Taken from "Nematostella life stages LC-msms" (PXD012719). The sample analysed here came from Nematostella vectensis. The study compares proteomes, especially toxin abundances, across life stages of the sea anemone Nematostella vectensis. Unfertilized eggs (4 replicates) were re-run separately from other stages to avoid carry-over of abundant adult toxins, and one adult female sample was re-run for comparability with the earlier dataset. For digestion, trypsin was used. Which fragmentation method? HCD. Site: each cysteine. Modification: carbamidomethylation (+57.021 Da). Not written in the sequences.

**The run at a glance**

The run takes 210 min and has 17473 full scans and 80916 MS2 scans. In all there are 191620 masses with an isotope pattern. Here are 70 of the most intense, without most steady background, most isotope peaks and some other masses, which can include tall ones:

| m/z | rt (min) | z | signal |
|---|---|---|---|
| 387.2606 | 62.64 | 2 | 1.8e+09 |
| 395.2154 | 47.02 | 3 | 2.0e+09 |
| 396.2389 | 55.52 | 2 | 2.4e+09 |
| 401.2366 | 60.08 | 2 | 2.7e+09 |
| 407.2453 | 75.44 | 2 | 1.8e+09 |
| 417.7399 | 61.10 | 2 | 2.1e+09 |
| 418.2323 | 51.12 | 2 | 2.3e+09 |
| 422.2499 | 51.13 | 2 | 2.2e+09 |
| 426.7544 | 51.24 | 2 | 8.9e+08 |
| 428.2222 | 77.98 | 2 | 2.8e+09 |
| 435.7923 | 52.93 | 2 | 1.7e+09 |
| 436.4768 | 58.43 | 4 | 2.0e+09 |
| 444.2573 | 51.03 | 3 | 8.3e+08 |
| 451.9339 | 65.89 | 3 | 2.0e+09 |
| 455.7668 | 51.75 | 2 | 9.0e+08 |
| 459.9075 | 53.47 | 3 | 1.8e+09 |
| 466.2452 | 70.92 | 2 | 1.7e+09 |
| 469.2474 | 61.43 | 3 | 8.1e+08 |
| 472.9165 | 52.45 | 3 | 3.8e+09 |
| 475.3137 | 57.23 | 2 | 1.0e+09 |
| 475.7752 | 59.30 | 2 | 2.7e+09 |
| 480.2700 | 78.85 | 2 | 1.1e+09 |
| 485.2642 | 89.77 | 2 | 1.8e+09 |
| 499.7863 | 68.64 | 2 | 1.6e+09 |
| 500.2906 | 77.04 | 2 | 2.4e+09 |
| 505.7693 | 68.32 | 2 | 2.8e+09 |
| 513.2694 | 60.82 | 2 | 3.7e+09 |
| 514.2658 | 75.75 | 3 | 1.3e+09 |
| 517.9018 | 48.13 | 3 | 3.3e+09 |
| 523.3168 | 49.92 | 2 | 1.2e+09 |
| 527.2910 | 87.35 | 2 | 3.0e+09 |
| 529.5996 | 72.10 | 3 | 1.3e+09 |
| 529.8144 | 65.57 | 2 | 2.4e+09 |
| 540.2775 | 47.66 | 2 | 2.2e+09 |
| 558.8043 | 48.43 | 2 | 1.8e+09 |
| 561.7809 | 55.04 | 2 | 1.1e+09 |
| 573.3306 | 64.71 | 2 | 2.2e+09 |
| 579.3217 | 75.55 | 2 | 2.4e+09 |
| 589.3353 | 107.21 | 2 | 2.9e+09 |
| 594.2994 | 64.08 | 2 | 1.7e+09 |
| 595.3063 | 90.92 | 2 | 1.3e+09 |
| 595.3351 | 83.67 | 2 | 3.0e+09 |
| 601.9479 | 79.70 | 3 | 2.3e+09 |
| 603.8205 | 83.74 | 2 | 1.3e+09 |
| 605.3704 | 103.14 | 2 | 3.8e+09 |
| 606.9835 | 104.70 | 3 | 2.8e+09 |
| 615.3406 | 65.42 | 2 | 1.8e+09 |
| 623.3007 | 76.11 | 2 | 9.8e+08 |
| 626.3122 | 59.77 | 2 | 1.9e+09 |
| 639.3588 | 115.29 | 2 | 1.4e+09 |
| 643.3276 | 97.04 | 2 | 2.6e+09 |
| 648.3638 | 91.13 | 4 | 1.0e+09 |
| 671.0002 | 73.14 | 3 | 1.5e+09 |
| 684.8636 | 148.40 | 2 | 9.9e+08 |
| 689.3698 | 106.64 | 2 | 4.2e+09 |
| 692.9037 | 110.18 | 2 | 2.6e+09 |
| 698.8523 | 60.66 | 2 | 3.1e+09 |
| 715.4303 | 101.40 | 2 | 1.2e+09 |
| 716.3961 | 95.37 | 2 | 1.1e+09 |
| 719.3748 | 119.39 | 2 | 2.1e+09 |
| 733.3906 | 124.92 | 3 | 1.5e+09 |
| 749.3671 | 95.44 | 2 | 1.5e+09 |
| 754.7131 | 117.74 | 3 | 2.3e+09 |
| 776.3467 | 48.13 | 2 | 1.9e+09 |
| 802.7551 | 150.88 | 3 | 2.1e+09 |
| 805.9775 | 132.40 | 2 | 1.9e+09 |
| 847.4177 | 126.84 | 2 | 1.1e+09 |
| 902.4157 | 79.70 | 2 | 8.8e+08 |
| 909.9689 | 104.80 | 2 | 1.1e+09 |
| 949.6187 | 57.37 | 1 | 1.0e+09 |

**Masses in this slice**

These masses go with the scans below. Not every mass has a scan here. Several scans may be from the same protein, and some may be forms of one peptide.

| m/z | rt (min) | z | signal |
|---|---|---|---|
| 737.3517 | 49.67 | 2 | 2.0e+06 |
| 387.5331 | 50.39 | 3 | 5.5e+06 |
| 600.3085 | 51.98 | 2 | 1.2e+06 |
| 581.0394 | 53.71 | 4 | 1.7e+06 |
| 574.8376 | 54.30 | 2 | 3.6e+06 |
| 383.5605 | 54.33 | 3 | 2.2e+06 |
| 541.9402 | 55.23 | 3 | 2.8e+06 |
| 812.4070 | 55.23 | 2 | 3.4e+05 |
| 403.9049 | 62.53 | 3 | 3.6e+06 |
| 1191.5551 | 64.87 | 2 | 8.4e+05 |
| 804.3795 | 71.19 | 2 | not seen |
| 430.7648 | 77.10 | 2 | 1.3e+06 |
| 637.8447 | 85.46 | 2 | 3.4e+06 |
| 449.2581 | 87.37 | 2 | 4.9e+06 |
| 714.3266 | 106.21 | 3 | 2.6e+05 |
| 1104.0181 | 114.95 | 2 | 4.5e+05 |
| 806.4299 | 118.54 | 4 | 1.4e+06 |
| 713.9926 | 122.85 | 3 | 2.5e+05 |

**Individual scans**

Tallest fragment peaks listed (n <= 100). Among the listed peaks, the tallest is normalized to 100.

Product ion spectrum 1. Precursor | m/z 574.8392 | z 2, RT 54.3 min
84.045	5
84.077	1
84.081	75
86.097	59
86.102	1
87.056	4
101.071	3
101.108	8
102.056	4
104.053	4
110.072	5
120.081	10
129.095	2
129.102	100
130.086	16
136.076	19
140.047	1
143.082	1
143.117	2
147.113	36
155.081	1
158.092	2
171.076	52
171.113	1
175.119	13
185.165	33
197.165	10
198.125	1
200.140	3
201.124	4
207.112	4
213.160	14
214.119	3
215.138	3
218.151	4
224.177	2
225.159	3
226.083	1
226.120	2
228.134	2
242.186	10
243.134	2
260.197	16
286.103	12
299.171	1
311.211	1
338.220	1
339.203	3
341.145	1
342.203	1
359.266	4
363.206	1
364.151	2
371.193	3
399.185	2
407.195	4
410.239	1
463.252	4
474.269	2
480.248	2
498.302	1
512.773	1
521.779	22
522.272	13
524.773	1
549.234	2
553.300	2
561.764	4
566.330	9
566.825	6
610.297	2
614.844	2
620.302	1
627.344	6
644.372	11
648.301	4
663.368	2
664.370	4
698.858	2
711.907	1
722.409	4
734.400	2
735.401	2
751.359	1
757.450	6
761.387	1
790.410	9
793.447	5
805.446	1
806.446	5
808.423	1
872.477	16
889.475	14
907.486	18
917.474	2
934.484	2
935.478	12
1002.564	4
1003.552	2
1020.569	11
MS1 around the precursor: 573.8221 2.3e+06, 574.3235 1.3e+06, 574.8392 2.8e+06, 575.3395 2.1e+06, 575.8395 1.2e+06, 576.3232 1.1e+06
Matches: {"KLNAAEYVIK": 0.99}
Protein: Succinate--CoA ligase [GDP-forming] subunit beta, mitochondrial (NEMVEDRAFT_v1g163681, A7RX31)
Fragment assignments: 147.11 -> y1 | 260.20 -> y2 | 359.27 -> y3 | 722.41 -> y6 | 793.45 -> y7 | 907.49 -> y8 | 1020.57 -> y9 | 242.19 -> b2 | 498.30 -> b5 | 627.34 -> b6 | 790.41 -> b7 | 889.48 -> b8 | 1002.56 -> b9 | 129.10 -> y1-H2O | 130.09 -> y1-NH3 | 1003.55 -> y9-NH3 | 224.18 -> b2-H2O | 225.16 -> b2-NH3 | 338.22 -> b3-H2O | 339.20 -> b3-NH3 | 410.24 -> b4-NH3 | 101.11 -> a1 | 566.33 -> precursor-NH3++ | 299.17 -> internal LNA | 364.15 -> internal AEY | 84.05 -> imm. E-H2O | 84.08 -> imm. K-NH3 | 86.10 -> imm. L/I | 87.06 -> imm. N | 102.06 -> imm. E | 136.08 -> imm. Y

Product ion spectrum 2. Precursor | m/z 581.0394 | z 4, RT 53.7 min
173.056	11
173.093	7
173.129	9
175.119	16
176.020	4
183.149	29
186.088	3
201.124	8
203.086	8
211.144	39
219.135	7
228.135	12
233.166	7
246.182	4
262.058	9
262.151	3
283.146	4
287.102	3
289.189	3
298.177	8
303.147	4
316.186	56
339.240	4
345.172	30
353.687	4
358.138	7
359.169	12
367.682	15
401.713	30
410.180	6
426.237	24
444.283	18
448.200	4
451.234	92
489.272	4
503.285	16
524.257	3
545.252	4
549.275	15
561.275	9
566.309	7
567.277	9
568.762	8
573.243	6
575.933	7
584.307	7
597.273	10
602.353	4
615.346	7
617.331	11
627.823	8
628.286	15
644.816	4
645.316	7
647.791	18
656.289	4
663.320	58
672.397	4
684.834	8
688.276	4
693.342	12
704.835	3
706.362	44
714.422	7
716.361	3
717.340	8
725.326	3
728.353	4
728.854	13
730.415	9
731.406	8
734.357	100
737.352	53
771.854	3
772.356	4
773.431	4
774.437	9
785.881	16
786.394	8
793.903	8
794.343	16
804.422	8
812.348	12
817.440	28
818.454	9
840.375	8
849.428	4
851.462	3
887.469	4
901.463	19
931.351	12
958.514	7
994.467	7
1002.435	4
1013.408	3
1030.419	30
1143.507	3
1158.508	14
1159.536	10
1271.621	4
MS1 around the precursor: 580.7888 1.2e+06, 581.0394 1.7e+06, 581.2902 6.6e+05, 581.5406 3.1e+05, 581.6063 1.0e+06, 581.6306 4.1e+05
Matches: {"YRTAGNAIGQSHYDENVKPLS selected as M+1": 0.90}
Protein: ShKT domain-containing protein (NEMVEDRAFT_v1g221063, A7T1T5)
Fragment assignments: 219.14 -> y2 | 316.19 -> y3 | 444.28 -> y4 | 901.46 -> y8 | 451.23 -> y8++ | 644.82 -> y11++ | 737.35 -> y13++ | 549.28 -> b5 | 663.32 -> b6 | 734.36 -> b7 | 367.68 -> b7++ | 201.12 -> y2-H2O | 298.18 -> y3-H2O | 524.26 -> y9-NH3++ | 728.35 -> y13-H2O++ | 303.15 -> b2-NH3 | 645.32 -> b6-H2O | 359.17 -> b7-NH3++ | 994.47 -> b18-NH3++ | 706.36 -> a7 | 339.24 -> internal KPL | 410.18 -> internal GQSH | 728.85 -> y13-H2O++ iso1

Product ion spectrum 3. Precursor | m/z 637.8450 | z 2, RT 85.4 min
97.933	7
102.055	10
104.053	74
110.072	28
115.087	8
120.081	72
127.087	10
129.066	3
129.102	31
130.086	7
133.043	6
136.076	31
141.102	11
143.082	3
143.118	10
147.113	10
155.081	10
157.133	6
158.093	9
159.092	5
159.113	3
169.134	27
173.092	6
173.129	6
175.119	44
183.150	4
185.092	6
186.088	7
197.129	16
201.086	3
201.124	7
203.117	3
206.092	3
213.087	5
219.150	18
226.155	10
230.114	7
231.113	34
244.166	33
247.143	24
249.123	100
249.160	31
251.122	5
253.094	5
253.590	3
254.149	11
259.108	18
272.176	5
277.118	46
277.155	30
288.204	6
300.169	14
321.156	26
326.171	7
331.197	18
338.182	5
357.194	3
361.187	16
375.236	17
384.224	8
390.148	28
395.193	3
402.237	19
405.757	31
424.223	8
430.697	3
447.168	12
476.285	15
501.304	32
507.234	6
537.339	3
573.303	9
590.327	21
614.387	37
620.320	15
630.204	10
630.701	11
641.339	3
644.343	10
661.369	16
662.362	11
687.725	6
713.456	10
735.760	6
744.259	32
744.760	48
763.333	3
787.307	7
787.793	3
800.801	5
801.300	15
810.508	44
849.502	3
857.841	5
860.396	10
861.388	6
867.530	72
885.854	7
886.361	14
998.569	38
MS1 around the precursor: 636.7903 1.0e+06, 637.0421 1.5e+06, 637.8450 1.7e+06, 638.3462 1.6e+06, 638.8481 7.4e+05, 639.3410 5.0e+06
Matches: {"EFMGPVIVASPK": 0.99}
Protein: Succinate--CoA ligase [GDP-forming] subunit beta, mitochondrial (NEMVEDRAFT_v1g163681, A7RX31)
Fragment assignments: 147.11 -> y1 | 244.17 -> y2 | 331.20 -> y3 | 402.24 -> y4 | 501.30 -> y5 | 614.39 -> y6 | 713.46 -> y7 | 810.51 -> y8 | 405.76 -> y8++ | 867.53 -> y9 | 998.57 -> y10 | 277.12 -> b2 | 129.10 -> y1-H2O | 130.09 -> y1-NH3 | 226.16 -> y2-H2O | 384.22 -> y4-H2O | 259.11 -> b2-H2O | 390.15 -> b3-H2O | 447.17 -> b4-H2O | 102.06 -> a1 | 249.12 -> a2 | 127.09 -> internal GP-CO | 155.08 -> internal GP | 169.13 -> internal PV-CO | 185.09 -> internal SP | 197.13 -> internal PV | 254.15 -> internal GPV | 104.05 -> imm. M | 120.08 -> imm. F

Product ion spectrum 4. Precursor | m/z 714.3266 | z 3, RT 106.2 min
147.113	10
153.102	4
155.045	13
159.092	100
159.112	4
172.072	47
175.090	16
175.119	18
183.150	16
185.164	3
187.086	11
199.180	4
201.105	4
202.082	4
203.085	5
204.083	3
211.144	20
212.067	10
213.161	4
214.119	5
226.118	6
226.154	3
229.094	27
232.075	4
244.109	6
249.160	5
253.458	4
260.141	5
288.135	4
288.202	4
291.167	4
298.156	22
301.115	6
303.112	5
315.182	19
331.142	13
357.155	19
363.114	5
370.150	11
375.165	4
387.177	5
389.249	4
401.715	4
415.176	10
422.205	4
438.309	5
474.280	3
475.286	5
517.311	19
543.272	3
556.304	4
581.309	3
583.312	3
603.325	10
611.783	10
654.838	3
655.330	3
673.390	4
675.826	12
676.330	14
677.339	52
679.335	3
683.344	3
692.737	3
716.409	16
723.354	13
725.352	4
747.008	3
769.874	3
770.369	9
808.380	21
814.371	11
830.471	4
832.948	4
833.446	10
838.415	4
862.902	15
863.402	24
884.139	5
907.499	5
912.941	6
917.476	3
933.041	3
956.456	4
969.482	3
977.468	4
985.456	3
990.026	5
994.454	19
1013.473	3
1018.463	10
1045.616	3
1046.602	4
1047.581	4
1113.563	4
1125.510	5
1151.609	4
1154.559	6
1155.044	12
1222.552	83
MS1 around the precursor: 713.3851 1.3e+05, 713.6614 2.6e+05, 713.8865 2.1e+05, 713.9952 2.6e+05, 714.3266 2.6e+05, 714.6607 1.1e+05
Matches: {"NGGWSTWKPMWMCGATLR selected as M+2": 0.99}
Protein: Glyoxylate reductase/hydroxypyruvate reductase (NEMVEDRAFT_v1g159915, A7RL06)
Fragment assignments: 175.12 -> y1 | 288.20 -> y2 | 389.25 -> y3 | 517.31 -> y5 | 677.34 -> y6 | 808.38 -> y7 | 994.45 -> y8 | 1125.51 -> y9 | 1222.55 -> y10 | 611.78 -> y10++ | 675.83 -> y11++ | 862.90 -> y14++ | 172.07 -> b2 | 229.09 -> b3 | 415.18 -> b4 | 155.05 -> b2-NH3 | 212.07 -> b3-NH3 | 387.18 -> a4 | 226.15 -> internal KP | 244.11 -> internal GW | 260.14 -> internal TW-CO | 288.14 -> internal TW | 315.18 -> internal WK | 331.14 -> internal GWS | 357.16 -> internal WST-H2O | 375.17 -> internal WST | 543.27 -> internal WKPM | 159.09 -> imm. W | 676.33 -> y11++ iso1 | 863.40 -> y14++ iso1

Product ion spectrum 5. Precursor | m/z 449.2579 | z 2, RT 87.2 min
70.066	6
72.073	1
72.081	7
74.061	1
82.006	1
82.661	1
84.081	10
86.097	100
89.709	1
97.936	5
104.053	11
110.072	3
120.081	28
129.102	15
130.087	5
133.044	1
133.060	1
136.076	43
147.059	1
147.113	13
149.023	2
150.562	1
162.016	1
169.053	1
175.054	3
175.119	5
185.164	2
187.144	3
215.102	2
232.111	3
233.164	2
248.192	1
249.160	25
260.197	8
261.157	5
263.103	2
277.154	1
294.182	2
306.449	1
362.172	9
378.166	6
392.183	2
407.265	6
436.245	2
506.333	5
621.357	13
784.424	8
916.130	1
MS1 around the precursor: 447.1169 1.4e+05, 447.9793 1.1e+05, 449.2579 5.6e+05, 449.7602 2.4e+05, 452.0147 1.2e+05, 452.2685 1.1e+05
Matches: {"LYDVFLK": 0.99}
Protein: Succinate--CoA ligase [GDP-forming] subunit beta, mitochondrial (NEMVEDRAFT_v1g163681, A7RX31)
Fragment assignments: 147.11 -> y1 | 260.20 -> y2 | 407.27 -> y3 | 506.33 -> y4 | 621.36 -> y5 | 784.42 -> y6 | 277.15 -> b2 | 392.18 -> b3 | 129.10 -> y1-H2O | 130.09 -> y1-NH3 | 249.16 -> a2 | 215.10 -> internal DV | 233.16 -> internal FL-CO | 261.16 -> internal FL | 362.17 -> internal DVF | 378.17 -> internal YDV | 72.08 -> imm. V | 84.08 -> imm. K-NH3 | 86.10 -> imm. L/I | 120.08 -> imm. F | 136.08 -> imm. Y

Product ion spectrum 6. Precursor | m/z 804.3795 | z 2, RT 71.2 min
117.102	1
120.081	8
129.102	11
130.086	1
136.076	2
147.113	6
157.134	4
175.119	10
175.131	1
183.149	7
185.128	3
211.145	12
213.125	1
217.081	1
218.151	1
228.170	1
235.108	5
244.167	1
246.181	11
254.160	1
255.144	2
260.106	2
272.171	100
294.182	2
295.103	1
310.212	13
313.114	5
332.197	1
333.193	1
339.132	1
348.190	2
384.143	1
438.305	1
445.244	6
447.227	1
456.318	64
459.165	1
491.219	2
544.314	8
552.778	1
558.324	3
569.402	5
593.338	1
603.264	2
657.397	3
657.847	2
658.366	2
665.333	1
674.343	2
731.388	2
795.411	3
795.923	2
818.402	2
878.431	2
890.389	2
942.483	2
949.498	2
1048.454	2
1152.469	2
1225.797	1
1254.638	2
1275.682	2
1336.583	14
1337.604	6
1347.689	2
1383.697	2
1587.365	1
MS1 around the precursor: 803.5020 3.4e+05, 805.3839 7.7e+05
Matches: {"AIFDLDDKSESDPR": 0.99}
Protein: Succinate--CoA ligase [GDP-forming] subunit beta, mitochondrial (NEMVEDRAFT_v1g163681, A7RX31)
Fragment assignments: 175.12 -> y1 | 272.17 -> y2 | 818.40 -> y7 | 1048.45 -> y9 | 185.13 -> b2 | 332.20 -> b3 | 447.23 -> b4 | 1336.58 -> b12 | 254.16 -> y2-H2O | 255.14 -> y2-NH3 | 157.13 -> a2 | 120.08 -> imm. F

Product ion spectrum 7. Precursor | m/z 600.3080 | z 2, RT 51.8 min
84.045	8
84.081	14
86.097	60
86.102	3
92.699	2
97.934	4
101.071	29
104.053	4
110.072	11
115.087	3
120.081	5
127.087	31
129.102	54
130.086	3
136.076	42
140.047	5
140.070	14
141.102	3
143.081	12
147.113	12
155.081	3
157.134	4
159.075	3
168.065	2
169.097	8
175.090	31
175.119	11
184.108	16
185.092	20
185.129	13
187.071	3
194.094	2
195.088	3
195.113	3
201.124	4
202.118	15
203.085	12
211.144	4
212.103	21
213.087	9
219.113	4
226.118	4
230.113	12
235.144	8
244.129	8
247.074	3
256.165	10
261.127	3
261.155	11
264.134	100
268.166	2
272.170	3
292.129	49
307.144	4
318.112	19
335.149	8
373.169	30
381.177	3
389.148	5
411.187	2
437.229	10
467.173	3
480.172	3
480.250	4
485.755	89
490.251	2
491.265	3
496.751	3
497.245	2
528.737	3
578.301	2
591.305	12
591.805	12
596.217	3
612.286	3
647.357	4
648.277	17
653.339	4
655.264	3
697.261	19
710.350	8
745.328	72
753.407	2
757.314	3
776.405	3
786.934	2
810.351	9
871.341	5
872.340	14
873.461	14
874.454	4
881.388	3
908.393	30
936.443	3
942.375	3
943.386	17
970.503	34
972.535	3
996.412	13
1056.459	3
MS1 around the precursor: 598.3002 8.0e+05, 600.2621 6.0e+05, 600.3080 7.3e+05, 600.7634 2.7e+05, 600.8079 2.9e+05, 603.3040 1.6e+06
Matches: {"QTPPEGVMVNK": 0.99}
Protein: Succinate--CoA ligase [GDP-forming] subunit beta, mitochondrial (NEMVEDRAFT_v1g163681, A7RX31)
Fragment assignments: 147.11 -> y1 | 261.16 -> y2 | 491.27 -> y4 | 647.36 -> y6 | 776.41 -> y7 | 437.23 -> y8++ | 970.50 -> y9 | 485.76 -> y9++ | 230.11 -> b2 | 129.10 -> y1-H2O | 130.09 -> y1-NH3 | 244.13 -> y2-NH3 | 212.10 -> b2-H2O | 213.09 -> b2-NH3 | 101.07 -> a1 | 202.12 -> a2 | 591.31 -> precursor-H2O++ | 381.18 -> internal PPEG | 84.05 -> imm. E-H2O | 84.08 -> imm. K-NH3 | 104.05 -> imm. M | 591.81 -> precursor-H2O++ iso1

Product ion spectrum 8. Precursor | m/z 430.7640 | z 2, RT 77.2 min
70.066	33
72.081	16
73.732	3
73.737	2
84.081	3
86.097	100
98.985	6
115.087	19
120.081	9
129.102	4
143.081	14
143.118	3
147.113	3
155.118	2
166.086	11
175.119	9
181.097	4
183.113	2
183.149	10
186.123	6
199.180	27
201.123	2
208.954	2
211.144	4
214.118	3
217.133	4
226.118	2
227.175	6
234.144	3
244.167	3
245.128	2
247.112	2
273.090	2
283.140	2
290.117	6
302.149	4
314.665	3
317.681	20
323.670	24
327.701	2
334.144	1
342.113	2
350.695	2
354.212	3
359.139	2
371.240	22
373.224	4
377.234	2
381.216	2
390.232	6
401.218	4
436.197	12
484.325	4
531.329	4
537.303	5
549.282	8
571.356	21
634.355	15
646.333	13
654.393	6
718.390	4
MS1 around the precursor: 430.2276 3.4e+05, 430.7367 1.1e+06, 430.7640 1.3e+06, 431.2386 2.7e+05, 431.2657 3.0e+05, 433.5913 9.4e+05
Matches: {"LLPFGVSK": 0.95}
Protein: Glyoxylate reductase/hydroxypyruvate reductase (NEMVEDRAFT_v1g159915, A7RL06)
Fragment assignments: 147.11 -> y1 | 234.14 -> y2 | 390.23 -> y4 | 537.30 -> y5 | 634.36 -> y6 | 317.68 -> y6++ | 227.18 -> b2 | 129.10 -> y1-H2O | 199.18 -> a2 | 183.15 -> internal LP-CO | 211.14 -> internal LP | 217.13 -> internal PF-CO | 245.13 -> internal PF | 302.15 -> internal PFG | 401.22 -> internal PFGV | 70.07 -> imm. P | 72.08 -> imm. V | 84.08 -> imm. K-NH3 | 86.10 -> imm. L/I | 120.08 -> imm. F

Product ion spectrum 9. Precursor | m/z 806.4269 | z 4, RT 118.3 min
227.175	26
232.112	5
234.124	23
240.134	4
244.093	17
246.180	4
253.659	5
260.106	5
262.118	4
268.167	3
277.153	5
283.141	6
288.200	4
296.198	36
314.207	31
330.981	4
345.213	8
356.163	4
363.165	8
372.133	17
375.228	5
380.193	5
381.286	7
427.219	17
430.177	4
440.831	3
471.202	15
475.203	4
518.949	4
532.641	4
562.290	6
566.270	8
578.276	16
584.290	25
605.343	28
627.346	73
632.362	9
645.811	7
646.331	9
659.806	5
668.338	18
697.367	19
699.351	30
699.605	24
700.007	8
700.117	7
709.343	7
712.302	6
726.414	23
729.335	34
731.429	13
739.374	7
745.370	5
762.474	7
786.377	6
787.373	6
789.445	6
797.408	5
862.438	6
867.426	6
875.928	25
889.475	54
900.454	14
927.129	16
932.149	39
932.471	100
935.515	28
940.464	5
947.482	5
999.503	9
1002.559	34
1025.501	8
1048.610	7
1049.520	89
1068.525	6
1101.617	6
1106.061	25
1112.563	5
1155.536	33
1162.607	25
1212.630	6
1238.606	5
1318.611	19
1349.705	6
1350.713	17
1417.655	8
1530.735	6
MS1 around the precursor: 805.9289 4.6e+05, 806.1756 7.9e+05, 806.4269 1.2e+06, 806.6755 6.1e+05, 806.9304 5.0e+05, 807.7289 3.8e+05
Matches: {"LLSLPNCVILPHIGSAEDATRTEMATLAAR selected as M+2": 0.85}
Protein: Glyoxylate reductase/hydroxypyruvate reductase (NEMVEDRAFT_v1g159915, A7RL06)
Fragment assignments: 862.44 -> y8 | 646.33 -> y12++ | 875.93 -> y17++ | 584.29 -> y17+++ | 932.47 -> y18++ | 1049.52 -> y20++ | 700.01 -> y20+++ | 1106.06 -> y21++ | 1162.61 -> y22++ | 932.15 -> y26+++ | 227.18 -> b2 | 314.21 -> b3 | 867.43 -> y17-NH3++ | 296.20 -> b3-H2O | 372.13 -> internal PNC | 471.20 -> internal PNCV | 697.37 -> internal PNCVIL

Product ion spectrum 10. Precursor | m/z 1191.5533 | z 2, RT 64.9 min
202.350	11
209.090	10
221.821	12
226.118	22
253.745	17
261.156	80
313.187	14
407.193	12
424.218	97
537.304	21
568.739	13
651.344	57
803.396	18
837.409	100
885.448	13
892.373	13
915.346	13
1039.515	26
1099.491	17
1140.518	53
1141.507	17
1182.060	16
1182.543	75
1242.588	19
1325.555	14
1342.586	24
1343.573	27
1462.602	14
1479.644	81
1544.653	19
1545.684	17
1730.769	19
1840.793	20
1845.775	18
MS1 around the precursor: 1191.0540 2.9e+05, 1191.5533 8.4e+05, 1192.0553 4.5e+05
Matches: {"LAQTQNFVHSDTSDGENLYNK selected as M+1": 0.60, "LAQTQN(deam)FVHSDTSDGENLYNK": 0.35}
Protein: ShKT domain-containing protein (NEMVEDRAFT_v1g221063, A7T1T5)
Fragment assignments (top candidate): 261.16 -> y2 | 424.22 -> y3 | 537.30 -> y4 | 651.34 -> y5 | 837.41 -> y7 | 1140.52 -> y10 | 1342.59 -> y12 | 1479.64 -> y13 | 313.19 -> b3 | 803.40 -> b7 | 1039.52 -> b9 | 1730.77 -> b16 | 407.19 -> y3-NH3 | 1325.56 -> y12-NH3 | 1462.60 -> y13-NH3 | 885.45 -> b8-NH3 | 1182.06 -> precursor-H2O++ | 1182.54 -> precursor-NH3++

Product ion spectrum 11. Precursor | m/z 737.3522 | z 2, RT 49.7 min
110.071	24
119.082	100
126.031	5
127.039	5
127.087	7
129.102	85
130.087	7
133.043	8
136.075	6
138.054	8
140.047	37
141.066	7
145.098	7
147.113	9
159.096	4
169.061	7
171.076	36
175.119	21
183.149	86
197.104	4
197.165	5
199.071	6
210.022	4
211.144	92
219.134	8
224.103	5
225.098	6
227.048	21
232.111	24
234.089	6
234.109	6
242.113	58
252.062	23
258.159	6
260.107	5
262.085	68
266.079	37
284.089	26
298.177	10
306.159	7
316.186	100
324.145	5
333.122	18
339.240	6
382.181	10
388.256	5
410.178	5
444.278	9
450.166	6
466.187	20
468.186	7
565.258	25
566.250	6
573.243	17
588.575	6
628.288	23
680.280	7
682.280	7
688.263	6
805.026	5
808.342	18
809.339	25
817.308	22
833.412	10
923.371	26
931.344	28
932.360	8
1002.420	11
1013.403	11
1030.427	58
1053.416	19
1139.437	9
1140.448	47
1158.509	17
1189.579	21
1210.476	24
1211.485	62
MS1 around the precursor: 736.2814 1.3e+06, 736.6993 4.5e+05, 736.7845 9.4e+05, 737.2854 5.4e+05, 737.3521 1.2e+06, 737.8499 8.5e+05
Matches: {"GQSHYDENVKPLS": 0.99}
Protein: ShKT domain-containing protein (NEMVEDRAFT_v1g221063, A7T1T5)
Fragment assignments: 219.13 -> y2 | 316.19 -> y3 | 444.28 -> y4 | 410.18 -> b4 | 573.24 -> b5 | 688.26 -> b6 | 817.31 -> b7 | 931.34 -> b8 | 466.19 -> b8++ | 1030.43 -> b9 | 1158.51 -> b10 | 628.29 -> b11++ | 298.18 -> y3-H2O | 169.06 -> b2-NH3 | 1013.40 -> b9-NH3 | 382.18 -> a4 | 1002.42 -> a9 | 339.24 -> internal KPL | 110.07 -> imm. H | 136.08 -> imm. Y

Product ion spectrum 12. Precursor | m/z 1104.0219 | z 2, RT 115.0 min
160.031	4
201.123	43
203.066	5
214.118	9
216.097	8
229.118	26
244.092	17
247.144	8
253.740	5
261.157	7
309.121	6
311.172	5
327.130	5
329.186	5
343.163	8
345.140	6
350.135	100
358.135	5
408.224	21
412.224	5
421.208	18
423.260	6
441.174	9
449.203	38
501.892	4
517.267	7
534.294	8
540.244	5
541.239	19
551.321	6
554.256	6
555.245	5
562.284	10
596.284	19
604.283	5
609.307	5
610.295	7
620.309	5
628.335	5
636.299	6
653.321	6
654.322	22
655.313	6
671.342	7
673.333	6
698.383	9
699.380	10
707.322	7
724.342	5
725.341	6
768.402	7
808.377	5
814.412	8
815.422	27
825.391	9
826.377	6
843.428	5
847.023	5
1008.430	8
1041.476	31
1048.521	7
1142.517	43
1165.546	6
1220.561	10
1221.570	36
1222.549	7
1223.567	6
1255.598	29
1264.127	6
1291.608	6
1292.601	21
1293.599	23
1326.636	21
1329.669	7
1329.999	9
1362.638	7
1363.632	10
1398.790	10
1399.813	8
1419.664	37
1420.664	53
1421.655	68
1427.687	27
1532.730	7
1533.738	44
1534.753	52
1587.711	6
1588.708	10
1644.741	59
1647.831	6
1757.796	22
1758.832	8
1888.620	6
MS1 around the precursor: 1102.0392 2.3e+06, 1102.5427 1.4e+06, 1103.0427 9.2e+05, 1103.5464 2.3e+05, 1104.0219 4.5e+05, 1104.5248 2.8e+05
Matches: {"SDFVLGCTALTSETQGMFNK selected as M+1": 0.90}
Protein: Glyoxylate reductase/hydroxypyruvate reductase (NEMVEDRAFT_v1g159915, A7RL06)
Fragment assignments: 261.16 -> y2 | 408.22 -> y3 | 596.28 -> y5 | 724.34 -> y6 | 825.39 -> y7 | 1041.48 -> y9 | 1142.52 -> y10 | 1255.60 -> y11 | 1326.64 -> y12 | 1427.69 -> y13 | 1587.71 -> y14 | 1644.74 -> y15 | 1757.80 -> y16 | 203.07 -> b2 | 350.14 -> b3 | 449.20 -> b4 | 562.28 -> b5 | 1165.55 -> b11 | 707.32 -> y6-NH3 | 808.38 -> y7-NH3 | 655.31 -> y12-NH3++ | 1363.63 -> b13-H2O | 421.21 -> a4 | 534.29 -> a5 | 725.34 -> y6 iso1 | 1588.71 -> y14 iso1

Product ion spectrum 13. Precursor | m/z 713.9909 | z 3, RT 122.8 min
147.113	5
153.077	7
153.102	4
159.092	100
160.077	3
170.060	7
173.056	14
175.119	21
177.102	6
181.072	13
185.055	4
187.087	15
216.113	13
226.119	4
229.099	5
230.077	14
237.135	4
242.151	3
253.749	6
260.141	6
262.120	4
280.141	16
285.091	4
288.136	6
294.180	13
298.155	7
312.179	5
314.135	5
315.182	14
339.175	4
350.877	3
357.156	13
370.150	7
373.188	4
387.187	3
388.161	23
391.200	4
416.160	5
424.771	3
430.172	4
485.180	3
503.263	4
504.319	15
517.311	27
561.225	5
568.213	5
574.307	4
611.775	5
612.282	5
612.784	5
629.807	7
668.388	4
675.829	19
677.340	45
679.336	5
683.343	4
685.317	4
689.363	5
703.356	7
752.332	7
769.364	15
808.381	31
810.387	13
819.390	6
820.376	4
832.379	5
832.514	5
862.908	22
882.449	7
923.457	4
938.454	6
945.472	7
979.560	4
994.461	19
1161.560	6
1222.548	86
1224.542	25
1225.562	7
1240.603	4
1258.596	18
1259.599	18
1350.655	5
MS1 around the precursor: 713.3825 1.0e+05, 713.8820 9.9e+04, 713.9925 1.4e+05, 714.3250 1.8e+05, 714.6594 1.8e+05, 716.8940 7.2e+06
Matches: {"N(deam)GGWSTWKPMWMCGATLR": 0.98}
Protein: Glyoxylate reductase/hydroxypyruvate reductase (NEMVEDRAFT_v1g159915, A7RL06)
Fragment assignments: 175.12 -> y1 | 517.31 -> y5 | 677.34 -> y6 | 339.18 -> y6++ | 808.38 -> y7 | 994.46 -> y8 | 1222.55 -> y10 | 611.78 -> y10++ | 1350.66 -> y11 | 675.83 -> y11++ | 819.39 -> y13++ | 862.91 -> y14++ | 173.06 -> b2 | 230.08 -> b3 | 416.16 -> b4 | 810.39 -> y13-H2O++ | 485.18 -> b5-H2O | 388.16 -> a4 | 229.10 -> internal PM | 260.14 -> internal TW-CO | 288.14 -> internal TW | 315.18 -> internal WK | 503.26 -> internal STWK | 159.09 -> imm. W | 612.28 -> y10++ iso1 | 612.78 -> y10++ iso2

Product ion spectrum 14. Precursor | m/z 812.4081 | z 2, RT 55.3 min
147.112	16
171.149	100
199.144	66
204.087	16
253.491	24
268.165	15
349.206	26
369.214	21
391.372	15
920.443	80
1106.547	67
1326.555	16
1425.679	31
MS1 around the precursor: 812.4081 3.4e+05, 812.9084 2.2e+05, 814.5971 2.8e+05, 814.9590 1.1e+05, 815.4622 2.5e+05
Matches: {"VVSTMSVGYDHVTTK": 0.90}
Protein: Glyoxylate reductase/hydroxypyruvate reductase (NEMVEDRAFT_v1g159915, A7RL06)
Fragment assignments: 147.11 -> y1 | 349.21 -> y3 | 920.44 -> y8 | 1106.55 -> y10 | 1425.68 -> y13 | 199.14 -> b2 | 268.17 -> b3-H2O | 369.21 -> b4-H2O | 171.15 -> a2

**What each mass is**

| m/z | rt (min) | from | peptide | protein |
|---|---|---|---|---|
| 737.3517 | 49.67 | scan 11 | GQSHYDENVKPLS | ShKT domain-containing protein (A7T1T5) |
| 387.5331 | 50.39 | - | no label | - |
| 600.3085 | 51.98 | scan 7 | QTPPEGVMVNK | Succinate--CoA ligase [GDP-forming] subunit beta, mitochondrial (A7RX31) |
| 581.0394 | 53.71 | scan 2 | YRTAGNAIGQSHYDENVKPLS selected as M+1 | ShKT domain-containing protein (A7T1T5) |
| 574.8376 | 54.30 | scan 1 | KLNAAEYVIK | Succinate--CoA ligase [GDP-forming] subunit beta, mitochondrial (A7RX31) |
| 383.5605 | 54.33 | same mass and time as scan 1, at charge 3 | KLNAAEYVIK | Succinate--CoA ligase [GDP-forming] subunit beta, mitochondrial (A7RX31) |
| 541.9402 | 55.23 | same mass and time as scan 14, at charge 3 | VVSTMSVGYDHVTTK | Glyoxylate reductase/hydroxypyruvate reductase (A7RL06) |
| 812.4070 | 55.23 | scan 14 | VVSTMSVGYDHVTTK | Glyoxylate reductase/hydroxypyruvate reductase (A7RL06) |
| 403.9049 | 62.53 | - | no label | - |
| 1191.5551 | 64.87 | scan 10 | LAQTQNFVHSDTSDGENLYNK selected as M+1 (uncertain) | ShKT domain-containing protein (A7T1T5) |
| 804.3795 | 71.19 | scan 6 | AIFDLDDKSESDPR | Succinate--CoA ligase [GDP-forming] subunit beta, mitochondrial (A7RX31) |
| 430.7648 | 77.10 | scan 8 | LLPFGVSK | Glyoxylate reductase/hydroxypyruvate reductase (A7RL06) |
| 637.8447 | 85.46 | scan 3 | EFMGPVIVASPK | Succinate--CoA ligase [GDP-forming] subunit beta, mitochondrial (A7RX31) |
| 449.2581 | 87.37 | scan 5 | LYDVFLK | Succinate--CoA ligase [GDP-forming] subunit beta, mitochondrial (A7RX31) |
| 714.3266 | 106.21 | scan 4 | NGGWSTWKPMWMCGATLR selected as M+2 | Glyoxylate reductase/hydroxypyruvate reductase (A7RL06) |
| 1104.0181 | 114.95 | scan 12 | SDFVLGCTALTSETQGMFNK selected as M+1 | Glyoxylate reductase/hydroxypyruvate reductase (A7RL06) |
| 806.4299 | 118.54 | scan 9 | LLSLPNCVILPHIGSAEDATRTEMATLAAR selected as M+2 | Glyoxylate reductase/hydroxypyruvate reductase (A7RL06) |
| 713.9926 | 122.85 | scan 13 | N(deam)GGWSTWKPMWMCGATLR | Glyoxylate reductase/hydroxypyruvate reductase (A7RL06) |

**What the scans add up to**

- Scans 1, 3, 5, 6 and 7: 5 peptides of Succinate--CoA ligase [GDP-forming] subunit beta, mitochondrial (NEMVEDRAFT_v1g163681, A7RX31). These scans cover residues 78-87, 133-143, 165-176, 232-238 and 276-289 of its 435 residues.
- Scans 2, 10 and 11: 3 peptides of ShKT domain-containing protein (NEMVEDRAFT_v1g221063, A7T1T5). These scans cover residues 122-142 and 214-234 of its 234 residues.
- Scans 4, 8, 9, 12, 13 and 14: 5 peptides of Glyoxylate reductase/hydroxypyruvate reductase (NEMVEDRAFT_v1g159915, A7RL06). These scans cover residues 93-107, 151-168, 188-195, 225-244 and 298-327 of its 344 residues.